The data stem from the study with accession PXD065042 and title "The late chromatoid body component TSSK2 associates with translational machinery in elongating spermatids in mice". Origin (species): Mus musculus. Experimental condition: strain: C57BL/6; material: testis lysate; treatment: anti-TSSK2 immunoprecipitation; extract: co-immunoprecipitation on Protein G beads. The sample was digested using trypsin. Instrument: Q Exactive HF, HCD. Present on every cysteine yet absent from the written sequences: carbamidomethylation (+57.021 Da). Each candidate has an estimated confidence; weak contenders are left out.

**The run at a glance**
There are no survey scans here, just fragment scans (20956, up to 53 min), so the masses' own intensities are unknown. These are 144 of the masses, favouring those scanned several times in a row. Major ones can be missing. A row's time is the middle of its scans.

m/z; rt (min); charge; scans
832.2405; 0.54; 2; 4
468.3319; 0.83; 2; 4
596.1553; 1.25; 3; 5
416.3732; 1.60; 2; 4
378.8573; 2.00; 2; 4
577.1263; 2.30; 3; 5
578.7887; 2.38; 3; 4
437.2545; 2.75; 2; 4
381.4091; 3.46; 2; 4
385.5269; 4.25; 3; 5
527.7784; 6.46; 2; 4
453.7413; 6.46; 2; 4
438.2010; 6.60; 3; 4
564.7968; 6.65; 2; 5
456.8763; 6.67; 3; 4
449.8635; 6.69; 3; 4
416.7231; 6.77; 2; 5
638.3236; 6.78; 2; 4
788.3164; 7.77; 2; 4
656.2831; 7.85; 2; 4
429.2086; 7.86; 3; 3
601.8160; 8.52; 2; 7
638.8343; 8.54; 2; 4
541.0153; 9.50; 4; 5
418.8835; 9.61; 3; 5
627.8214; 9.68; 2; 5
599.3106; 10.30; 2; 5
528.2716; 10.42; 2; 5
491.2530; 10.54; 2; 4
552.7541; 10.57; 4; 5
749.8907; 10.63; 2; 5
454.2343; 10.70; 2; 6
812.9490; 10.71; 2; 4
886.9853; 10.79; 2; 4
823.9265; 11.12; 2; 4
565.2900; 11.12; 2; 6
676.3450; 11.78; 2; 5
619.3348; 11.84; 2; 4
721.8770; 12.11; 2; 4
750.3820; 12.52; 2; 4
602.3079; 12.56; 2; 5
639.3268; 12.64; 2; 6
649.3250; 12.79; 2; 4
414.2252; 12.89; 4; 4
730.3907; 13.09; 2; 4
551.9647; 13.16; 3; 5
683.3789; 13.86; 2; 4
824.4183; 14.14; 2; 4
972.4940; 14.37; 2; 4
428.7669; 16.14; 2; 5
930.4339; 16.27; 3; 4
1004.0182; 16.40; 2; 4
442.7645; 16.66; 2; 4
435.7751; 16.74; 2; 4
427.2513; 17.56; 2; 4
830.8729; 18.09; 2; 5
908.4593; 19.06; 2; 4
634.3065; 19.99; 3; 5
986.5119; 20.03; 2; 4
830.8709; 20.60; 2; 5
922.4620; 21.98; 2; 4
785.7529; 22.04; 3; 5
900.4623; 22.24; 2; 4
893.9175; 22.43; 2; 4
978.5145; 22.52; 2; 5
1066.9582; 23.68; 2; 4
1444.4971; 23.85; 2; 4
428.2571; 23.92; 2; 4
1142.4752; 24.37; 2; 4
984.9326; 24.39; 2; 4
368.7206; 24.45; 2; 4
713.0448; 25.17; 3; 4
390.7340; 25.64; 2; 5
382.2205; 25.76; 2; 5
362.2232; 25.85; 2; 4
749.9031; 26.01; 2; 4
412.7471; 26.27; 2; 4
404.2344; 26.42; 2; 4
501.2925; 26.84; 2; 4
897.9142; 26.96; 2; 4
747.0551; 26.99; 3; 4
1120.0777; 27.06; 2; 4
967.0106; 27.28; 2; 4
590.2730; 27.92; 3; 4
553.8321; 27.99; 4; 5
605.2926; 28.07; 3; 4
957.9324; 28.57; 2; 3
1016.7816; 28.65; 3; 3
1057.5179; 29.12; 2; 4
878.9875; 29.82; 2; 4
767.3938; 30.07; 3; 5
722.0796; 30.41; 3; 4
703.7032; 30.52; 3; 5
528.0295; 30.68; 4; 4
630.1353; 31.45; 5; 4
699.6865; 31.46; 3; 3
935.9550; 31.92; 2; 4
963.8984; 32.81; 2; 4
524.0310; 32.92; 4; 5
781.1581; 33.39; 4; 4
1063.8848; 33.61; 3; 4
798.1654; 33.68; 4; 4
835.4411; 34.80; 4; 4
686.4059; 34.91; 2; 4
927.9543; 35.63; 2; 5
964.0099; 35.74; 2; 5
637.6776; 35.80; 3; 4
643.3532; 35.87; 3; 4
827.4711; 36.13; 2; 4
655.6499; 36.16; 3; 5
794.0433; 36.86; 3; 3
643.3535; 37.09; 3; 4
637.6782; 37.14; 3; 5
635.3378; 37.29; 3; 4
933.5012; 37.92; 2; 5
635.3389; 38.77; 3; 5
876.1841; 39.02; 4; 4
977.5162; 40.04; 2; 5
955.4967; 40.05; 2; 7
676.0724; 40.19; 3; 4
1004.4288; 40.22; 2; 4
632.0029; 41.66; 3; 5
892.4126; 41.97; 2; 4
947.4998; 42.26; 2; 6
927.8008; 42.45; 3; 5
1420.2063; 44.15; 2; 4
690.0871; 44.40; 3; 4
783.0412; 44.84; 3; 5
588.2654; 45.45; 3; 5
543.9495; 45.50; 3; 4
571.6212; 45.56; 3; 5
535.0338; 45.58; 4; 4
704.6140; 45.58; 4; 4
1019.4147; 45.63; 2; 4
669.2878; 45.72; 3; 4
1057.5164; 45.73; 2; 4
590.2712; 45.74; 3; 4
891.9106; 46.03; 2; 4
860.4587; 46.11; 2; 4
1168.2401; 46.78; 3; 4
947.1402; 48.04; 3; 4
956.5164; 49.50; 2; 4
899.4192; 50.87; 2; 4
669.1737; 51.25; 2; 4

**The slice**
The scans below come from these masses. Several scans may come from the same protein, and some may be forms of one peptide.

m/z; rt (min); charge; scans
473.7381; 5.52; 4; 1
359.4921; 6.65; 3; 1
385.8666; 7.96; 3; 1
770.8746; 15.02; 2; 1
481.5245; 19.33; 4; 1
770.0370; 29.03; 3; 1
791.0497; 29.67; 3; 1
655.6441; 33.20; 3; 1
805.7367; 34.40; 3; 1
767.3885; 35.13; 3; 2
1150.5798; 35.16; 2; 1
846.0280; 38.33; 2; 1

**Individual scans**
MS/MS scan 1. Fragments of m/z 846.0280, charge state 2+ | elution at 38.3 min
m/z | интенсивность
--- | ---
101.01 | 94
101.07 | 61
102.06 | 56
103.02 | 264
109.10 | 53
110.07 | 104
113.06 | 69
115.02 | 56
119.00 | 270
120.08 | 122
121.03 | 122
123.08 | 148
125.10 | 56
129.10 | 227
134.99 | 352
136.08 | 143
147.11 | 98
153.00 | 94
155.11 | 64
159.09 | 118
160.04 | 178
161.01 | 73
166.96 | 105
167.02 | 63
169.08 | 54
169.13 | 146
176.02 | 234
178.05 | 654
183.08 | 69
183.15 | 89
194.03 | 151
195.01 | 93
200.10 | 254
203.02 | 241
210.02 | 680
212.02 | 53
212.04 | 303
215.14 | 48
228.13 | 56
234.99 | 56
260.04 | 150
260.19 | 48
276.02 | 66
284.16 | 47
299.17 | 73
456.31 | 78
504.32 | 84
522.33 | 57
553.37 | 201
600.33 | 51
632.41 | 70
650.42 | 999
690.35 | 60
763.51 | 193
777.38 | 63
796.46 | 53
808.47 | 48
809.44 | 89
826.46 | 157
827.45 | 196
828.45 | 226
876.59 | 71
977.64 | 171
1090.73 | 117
Assignments: 101.07: immonium Q; 129.10: y1-H2O; 147.11: y1; 183.08: b2-NH3; 200.10: b2; 260.19: y2; 299.17: b3; 456.31: y4; 504.32: internal PPPVL; 553.37: y5; 600.33: b6; 650.42: y6; 763.51: y7; 796.46: b8-H2O; 876.59: y8; 977.64: y9; 1090.73: y10
Candidate: AQVSTLLTLLPPPVLK via the M+1 peak
Confidence: 0.99
Alternative assignments: none
From: Trafficking protein particle complex subunit 14 (Trappc14, Q3UTZ3)

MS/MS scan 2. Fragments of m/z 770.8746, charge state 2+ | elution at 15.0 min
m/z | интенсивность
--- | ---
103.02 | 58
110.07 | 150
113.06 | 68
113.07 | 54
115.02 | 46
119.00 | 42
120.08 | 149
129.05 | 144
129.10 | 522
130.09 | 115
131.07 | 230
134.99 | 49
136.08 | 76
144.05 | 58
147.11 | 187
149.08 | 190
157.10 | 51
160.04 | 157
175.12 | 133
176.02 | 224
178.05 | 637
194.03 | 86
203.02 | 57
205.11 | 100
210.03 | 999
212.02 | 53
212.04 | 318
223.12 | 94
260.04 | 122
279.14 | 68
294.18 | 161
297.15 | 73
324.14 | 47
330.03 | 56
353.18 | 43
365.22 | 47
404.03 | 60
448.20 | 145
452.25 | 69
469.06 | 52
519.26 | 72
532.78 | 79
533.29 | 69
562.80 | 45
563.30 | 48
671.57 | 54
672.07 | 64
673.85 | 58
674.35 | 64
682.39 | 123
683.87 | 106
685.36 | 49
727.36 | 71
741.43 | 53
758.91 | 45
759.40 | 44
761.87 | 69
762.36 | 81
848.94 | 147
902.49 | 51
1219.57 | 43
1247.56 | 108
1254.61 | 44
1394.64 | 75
Assignments: 120.08: immonium F; 129.10: y1-H2O; 130.09: y1-NH3; 147.11: y1; 157.10: a2; 294.18: y2; 365.22: y3; 452.25: y4; 727.36: y13²⁺; 761.87: prec-H2O²⁺; 762.36: prec-NH3²⁺; 1219.57: a12; 1247.56: b12; 1394.64: b13
Candidate: SPGETFRGEQSAFK
Confidence: 0.90
Alternative assignments: none
From: Trafficking protein particle complex subunit 14 (Trappc14, Q3UTZ3)

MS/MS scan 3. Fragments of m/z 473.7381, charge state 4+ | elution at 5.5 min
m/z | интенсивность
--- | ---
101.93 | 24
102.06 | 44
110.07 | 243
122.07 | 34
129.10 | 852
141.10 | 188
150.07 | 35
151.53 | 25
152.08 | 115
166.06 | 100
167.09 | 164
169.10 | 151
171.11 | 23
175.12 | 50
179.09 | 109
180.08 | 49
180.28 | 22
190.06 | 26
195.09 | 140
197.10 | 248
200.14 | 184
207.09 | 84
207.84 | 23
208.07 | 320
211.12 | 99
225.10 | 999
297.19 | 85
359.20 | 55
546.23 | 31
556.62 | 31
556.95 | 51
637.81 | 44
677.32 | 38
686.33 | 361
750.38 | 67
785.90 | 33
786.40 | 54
Assignments: 110.07: immonium H; 141.10: internal PA-CO; 169.10: internal PA; 175.12: y1; 197.10: a2; 200.14: internal AK; 207.09: b2-H2O; 225.10: b2; 297.19: internal PAK; 359.20: y3; 556.62: y14³⁺; 637.81: y10²⁺; 677.32: y11-H2O²⁺; 686.33: y11²⁺; 750.38: y12²⁺; 785.90: y13²⁺
Candidate: SHPAKPTNCQQQRPSR
Confidence: 0.90
Alternative assignments: none
From: Coiled-coil domain-containing protein 57 (Ccdc57, Q6PHN1)

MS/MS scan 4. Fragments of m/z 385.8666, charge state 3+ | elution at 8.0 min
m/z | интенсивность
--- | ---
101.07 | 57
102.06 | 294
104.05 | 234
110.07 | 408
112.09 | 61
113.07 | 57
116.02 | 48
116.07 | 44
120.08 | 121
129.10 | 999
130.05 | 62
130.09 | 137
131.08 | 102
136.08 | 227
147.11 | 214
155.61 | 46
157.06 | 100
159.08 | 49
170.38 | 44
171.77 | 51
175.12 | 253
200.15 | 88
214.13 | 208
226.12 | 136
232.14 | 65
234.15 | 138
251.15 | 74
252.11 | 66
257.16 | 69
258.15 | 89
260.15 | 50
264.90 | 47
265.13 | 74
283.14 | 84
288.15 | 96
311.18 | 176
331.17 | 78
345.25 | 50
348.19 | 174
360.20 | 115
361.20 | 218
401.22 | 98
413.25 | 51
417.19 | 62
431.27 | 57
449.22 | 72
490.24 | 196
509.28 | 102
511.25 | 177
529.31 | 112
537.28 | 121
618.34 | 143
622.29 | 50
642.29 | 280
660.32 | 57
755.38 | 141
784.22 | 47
Assignments: 104.05: immonium M; 129.10: y1-H2O; 130.09: y1-NH3; 131.08: a2; 136.08: immonium Y; 147.11: y1; 159.08: b2; 234.15: y2; 331.17: y3-NH3; 348.19: y3; 401.22: b4; 413.25: internal GNKI; 511.25: y4; 642.29: y5; 755.38: y6
Candidate: TGNKIMYNSK
Confidence: 0.99
Alternative assignments: none
From: Large ribosomal subunit protein eL39-like (Rpl39l, Q9CQD0)
Likely also present: RGPPEKEWR, charge 3, m/z 385.54; its peaks: 175.12: y1; 214.13: b2; 311.18: b3; 361.20: y2; 490.24: y3; 537.28: b5; 618.34: y4

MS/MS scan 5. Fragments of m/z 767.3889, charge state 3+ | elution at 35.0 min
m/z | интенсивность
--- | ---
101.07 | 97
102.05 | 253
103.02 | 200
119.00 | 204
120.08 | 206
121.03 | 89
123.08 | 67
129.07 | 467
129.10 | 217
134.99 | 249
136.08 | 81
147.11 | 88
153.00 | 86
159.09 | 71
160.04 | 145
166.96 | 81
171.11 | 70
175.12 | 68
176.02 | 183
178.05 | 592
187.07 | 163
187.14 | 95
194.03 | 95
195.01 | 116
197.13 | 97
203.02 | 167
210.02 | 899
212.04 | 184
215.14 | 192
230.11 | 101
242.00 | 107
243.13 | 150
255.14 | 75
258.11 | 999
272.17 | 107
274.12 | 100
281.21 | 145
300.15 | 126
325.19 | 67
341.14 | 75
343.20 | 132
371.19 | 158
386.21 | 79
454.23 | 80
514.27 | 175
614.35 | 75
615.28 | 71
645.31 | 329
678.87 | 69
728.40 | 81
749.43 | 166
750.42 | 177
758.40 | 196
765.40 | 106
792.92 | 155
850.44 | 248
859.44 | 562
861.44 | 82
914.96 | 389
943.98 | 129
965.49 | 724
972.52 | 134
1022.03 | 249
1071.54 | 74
Assignments: 101.07: a2; 102.05: immonium E; 129.07: b2; 175.12: y1; 187.07: internal GE; 187.14: internal LT-CO; 197.13: internal LT-H2O; 215.14: internal LT; 230.11: a3; 243.13: internal EL; 255.14: y2-NH3; 258.11: b3; 272.17: y2; 300.15: internal GEL; 343.20: a4; 371.19: b4; 386.21: y3; 454.23: b5-H2O; 514.27: y4; 614.35: y10²⁺; 615.28: b11²⁺; 645.31: y5; 678.87: y11²⁺; 728.40: y12²⁺; 758.40: y6; 792.92: y13²⁺; 850.44: y14²⁺; 859.44: y7; 914.96: y15²⁺; 965.49: y16²⁺; 972.52: y8; 1022.03: y17²⁺
Candidate: AGELTEDEVERVITIMQNPR
Confidence: 0.99
Alternative assignments: none
From: Small ribosomal subunit protein uS13 (Rps18, P62270)

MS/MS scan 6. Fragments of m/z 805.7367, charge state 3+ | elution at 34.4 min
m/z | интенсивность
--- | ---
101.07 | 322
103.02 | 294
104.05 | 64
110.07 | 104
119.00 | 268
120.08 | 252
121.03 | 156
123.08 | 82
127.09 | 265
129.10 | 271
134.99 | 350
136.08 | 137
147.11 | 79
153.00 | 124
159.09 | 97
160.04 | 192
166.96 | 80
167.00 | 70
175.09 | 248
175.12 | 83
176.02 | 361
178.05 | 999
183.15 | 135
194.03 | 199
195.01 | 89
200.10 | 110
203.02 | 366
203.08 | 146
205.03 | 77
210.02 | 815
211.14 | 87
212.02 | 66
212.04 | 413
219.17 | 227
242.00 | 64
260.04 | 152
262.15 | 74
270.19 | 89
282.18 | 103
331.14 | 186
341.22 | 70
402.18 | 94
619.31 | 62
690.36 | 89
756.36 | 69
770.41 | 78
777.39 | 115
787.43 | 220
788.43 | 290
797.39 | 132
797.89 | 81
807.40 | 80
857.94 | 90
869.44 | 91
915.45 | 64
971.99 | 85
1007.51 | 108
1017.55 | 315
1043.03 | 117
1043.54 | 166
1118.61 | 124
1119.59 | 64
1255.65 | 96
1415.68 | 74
Assignments: 101.07: immonium Q; 104.05: immonium M; 110.07: immonium H; 120.08: immonium F; 175.09: a2; 175.12: y1; 203.08: b2; 262.15: y2; 331.14: b3; 402.18: b4; 807.40: y7; 857.94: y15²⁺; 915.45: y16²⁺; 971.99: y17²⁺; 1007.51: y18²⁺; 1017.55: y9; 1043.03: y19²⁺; 1043.54: y19²⁺+i; 1255.65: y11; 1415.68: y12
Candidate: AMQAALDSIVCHTPLNNLGFSR
Confidence: 0.99
Alternative assignments: none
From: Trafficking protein particle complex subunit 14 (Trappc14, Q3UTZ3)

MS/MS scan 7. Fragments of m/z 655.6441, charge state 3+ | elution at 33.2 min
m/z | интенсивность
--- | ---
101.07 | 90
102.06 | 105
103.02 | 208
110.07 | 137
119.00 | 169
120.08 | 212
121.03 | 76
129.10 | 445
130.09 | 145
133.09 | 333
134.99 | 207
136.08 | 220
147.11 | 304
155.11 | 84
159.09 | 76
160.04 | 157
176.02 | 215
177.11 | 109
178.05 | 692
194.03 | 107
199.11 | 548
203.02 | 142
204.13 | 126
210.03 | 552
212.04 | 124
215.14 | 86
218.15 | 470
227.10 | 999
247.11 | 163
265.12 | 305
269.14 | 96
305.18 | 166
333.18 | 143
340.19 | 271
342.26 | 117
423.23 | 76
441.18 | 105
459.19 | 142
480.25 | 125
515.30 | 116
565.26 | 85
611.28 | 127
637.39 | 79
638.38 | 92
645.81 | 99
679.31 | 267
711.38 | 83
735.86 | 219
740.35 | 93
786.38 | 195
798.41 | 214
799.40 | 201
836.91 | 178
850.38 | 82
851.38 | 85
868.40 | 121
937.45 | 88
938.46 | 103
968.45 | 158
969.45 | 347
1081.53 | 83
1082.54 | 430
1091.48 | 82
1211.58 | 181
Assignments: 102.06: a1; 120.08: immonium F; 129.10: y1-H2O; 130.09: y1-NH3; 136.08: immonium Y; 147.11: y1; 204.13: y2; 265.12: a2; 305.18: y3; 565.26: y5; 679.31: y11²⁺; 735.86: y12²⁺; 786.38: y13²⁺; 836.91: y14²⁺
Candidate: EYTTICRLESFMETGK
Confidence: 0.99
Alternative assignments: none
From: Interferon-inducible double-stranded RNA-dependent protein kinase activator A (Prkra, Q9WTX2)

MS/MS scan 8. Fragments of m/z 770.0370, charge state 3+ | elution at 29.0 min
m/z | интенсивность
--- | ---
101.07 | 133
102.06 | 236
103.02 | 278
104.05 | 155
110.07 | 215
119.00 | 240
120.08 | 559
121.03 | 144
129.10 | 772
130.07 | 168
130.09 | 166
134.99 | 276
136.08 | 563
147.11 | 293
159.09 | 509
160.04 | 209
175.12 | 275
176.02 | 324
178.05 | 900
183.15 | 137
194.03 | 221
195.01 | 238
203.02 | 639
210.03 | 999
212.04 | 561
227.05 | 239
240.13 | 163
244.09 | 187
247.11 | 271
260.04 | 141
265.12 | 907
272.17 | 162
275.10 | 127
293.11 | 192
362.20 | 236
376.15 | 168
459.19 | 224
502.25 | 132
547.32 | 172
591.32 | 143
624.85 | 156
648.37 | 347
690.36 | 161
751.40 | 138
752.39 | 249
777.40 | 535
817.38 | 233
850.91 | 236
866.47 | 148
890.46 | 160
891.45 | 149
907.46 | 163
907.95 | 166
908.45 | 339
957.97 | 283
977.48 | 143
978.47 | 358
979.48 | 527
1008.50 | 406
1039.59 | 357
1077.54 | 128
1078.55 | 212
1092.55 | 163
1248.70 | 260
Against scan 7, this peptide measures about 343.18 Da heavier. The peaks in common include scan 7's y1. Moved by the same mass, divided by the ion's charge: that scan's y2 to 547.32 (y6 here), y3 to 648.37 (y7 here), y5 to 908.45 (y9 here), y11²⁺ to 850.91 (y15²⁺ here), y12²⁺ to 907.46 (y16²⁺ here).
Assignments: 102.06: a1; 104.05: immonium M; 120.08: immonium F; 129.10: y1-H2O; 130.09: y1-NH3; 136.08: immonium Y; 147.11: y1; 265.12: a2; 275.10: b2-H2O; 293.11: b2; 362.20: y4; 376.15: b3-H2O; 547.32: y6; 648.37: y7; 777.40: y8; 850.91: y15²⁺; 907.46: y16²⁺; 908.45: y9; 957.97: y17²⁺; 1008.50: y18²⁺
Candidate: EYTTICRLESFMETGKGASK
Confidence: 0.99
Alternative assignments: none
From: Interferon-inducible double-stranded RNA-dependent protein kinase activator A (Prkra, Q9WTX2)

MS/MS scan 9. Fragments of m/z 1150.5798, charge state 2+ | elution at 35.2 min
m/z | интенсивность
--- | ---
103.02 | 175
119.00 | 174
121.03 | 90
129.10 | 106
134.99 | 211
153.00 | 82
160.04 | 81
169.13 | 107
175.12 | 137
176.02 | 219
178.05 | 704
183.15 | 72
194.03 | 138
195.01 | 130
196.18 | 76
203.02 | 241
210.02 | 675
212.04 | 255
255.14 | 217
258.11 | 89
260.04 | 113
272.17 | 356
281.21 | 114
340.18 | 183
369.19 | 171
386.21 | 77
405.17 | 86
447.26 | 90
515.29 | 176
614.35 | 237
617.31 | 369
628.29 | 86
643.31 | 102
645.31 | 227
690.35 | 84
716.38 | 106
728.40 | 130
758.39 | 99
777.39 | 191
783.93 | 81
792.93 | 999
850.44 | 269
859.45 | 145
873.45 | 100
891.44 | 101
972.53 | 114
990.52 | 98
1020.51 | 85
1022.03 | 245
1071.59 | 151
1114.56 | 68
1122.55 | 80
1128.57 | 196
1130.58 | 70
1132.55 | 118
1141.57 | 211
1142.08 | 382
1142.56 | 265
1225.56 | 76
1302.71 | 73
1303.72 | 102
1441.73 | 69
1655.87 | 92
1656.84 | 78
Same neutral mass as scan 5, in a different charge state and at about the same time. Shared peaks include scan 5's y6, y7, y8, y10²⁺, y12²⁺, y13²⁺, y14²⁺ and y17²⁺.
Assignments: 175.12: y1; 255.14: y2-NH3; 258.11: b3; 272.17: y2; 369.19: y3-NH3; 386.21: y3; 614.35: y10²⁺; 628.29: y5-NH3; 645.31: y5; 728.40: y12²⁺; 758.39: y6; 783.93: y13-H2O²⁺; 792.93: y13²⁺; 850.44: y14²⁺; 859.45: y7; 972.53: y8; 1022.03: y17²⁺; 1071.59: y9; 1141.57: prec-H2O²⁺; 1142.08: prec-NH3²⁺; 1441.73: b13; 1655.87: b15
Candidate: AGELTEDEVERVITIMQNPR
Confidence: 0.99
Alternative assignments: none
From: Small ribosomal subunit protein uS13 (Rps18, P62270)

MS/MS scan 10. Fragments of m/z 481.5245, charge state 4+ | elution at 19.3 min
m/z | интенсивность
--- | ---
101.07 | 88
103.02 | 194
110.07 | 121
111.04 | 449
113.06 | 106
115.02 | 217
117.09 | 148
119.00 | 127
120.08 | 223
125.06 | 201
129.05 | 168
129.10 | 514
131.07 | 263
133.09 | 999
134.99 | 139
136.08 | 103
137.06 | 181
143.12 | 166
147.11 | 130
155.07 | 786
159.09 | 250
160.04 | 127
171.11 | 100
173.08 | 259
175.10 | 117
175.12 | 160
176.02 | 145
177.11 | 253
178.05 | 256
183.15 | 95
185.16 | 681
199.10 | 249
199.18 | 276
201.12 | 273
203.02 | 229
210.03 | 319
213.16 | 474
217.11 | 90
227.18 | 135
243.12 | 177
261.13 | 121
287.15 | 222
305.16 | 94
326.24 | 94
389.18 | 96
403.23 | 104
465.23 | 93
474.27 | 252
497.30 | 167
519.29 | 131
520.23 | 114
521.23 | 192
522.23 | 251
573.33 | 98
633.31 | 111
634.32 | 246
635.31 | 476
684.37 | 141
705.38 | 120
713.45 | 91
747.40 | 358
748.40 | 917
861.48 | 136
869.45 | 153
Assignments: 101.07: immonium Q; 120.08: b2-H2O²⁺; 129.10: y1-H2O; 147.11: y1; 159.09: immonium W; 261.13: y2-NH3; 389.18: y3-NH3; 497.30: b8²⁺; 519.29: y4; 705.38: y5
Candidate: KQKQNRPIPQWIQMK
Confidence: 0.90
Alternative assignments: none
From: Large ribosomal subunit protein eL39-like (Rpl39l, Q9CQD0)

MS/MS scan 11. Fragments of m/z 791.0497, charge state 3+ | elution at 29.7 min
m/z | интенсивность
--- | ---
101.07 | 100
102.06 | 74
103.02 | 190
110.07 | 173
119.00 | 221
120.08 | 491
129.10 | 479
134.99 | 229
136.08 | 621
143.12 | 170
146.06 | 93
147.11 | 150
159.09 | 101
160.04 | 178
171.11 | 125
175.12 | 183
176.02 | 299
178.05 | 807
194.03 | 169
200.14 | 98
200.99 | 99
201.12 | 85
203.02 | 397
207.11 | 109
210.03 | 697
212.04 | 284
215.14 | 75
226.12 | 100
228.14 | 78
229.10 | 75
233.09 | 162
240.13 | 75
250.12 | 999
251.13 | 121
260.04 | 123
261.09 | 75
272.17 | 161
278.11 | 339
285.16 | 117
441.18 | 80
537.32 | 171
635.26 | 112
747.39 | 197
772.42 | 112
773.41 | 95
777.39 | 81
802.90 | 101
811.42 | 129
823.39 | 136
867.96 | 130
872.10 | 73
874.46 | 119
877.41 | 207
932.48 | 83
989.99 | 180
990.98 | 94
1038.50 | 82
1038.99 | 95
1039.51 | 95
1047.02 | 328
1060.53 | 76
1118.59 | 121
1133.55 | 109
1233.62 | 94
Assignments: 101.07: immonium Q; 102.06: immonium E; 120.08: immonium F; 136.08: immonium Y; 159.09: immonium W; 175.12: y1; 250.12: a2; 261.09: b2-NH3; 278.11: b2; 747.39: y11²⁺; 802.90: y12-NH3²⁺; 811.42: y12²⁺; 867.96: y13²⁺; 877.41: y6; 932.48: y14²⁺; 989.99: y15²⁺; 1038.50: y16-NH3²⁺; 1047.02: y16²⁺; 1118.59: y8; 1233.62: y9
Candidate: NYNDELQFLDKINKNCWR via the M+1 peak
Confidence: 0.99
Alternative assignments: none
From: RNA-splicing ligase RtcB homolog (Rtcb, Q99LF4)

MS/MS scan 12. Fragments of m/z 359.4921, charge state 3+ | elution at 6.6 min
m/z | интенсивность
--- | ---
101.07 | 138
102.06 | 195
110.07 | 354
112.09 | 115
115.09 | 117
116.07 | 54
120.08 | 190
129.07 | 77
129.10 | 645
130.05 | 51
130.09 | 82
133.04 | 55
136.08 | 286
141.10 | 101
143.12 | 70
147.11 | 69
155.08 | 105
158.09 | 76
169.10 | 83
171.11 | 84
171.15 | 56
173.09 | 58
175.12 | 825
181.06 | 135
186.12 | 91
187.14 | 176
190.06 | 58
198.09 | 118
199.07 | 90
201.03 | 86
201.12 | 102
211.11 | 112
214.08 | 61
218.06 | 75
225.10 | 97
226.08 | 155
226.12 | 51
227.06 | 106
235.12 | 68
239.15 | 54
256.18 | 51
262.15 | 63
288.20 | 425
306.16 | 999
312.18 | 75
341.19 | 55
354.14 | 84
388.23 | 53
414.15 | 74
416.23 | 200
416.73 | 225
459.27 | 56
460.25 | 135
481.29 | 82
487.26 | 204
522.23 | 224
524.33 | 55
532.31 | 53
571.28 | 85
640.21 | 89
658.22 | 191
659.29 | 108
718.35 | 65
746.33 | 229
Assignments: 110.07: immonium H; 112.09: immonium R-NH3; 133.04: immonium C(cam); 143.12: a2; 158.09: y1-NH3; 171.11: b2; 175.12: y1; 306.16: y2; 354.14: internal HTD; 522.23: y4; 659.29: y5; 746.33: y6
Candidate: IGCSHTDMR
Confidence: 0.99
Alternative assignments: none
From: E3 SUMO-protein ligase NSE2 (Nsmce2, Q91VT1)

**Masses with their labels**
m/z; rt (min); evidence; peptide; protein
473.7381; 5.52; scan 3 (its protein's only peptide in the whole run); SHPAKPTNCQQQRPSR; Ccdc57 (rests on one peptide)
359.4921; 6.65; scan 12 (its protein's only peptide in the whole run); IGCSHTDMR; Nsmce2 (rests on one peptide)
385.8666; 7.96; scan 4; TGNKIMYNSK; Rpl39l
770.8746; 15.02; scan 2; SPGETFRGEQSAFK; Trappc14
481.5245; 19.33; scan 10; KQKQNRPIPQWIQMK; Rpl39l
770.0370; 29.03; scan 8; EYTTICRLESFMETGKGASK; Prkra
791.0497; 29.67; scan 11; NYNDELQFLDKINKNCWR via the M+1 peak; Rtcb
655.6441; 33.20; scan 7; EYTTICRLESFMETGK; Prkra
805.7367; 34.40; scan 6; AMQAALDSIVCHTPLNNLGFSR; Trappc14
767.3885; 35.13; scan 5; AGELTEDEVERVITIMQNPR; Rps18
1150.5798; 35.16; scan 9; AGELTEDEVERVITIMQNPR; Rps18
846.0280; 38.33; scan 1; AQVSTLLTLLPPPVLK via the M+1 peak; Trappc14

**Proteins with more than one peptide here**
- Scans 1, 2 and 6: 3 peptides of Trafficking protein particle complex subunit 14 (Trappc14, Q3UTZ3). These scans cover residues 197-226 and 424-445 of its 580 residues.
- Scans 4 and 10: 2 peptides of Large ribosomal subunit protein eL39-like (Rpl39l, Q9CQD0). These scans cover residues 16-40 of its 51 residues.
- Scans 7 and 8: 2 peptides of Interferon-inducible double-stranded RNA-dependent protein kinase activator A (Prkra, Q9WTX2). These scans cover residues 158-177 of its 313 residues.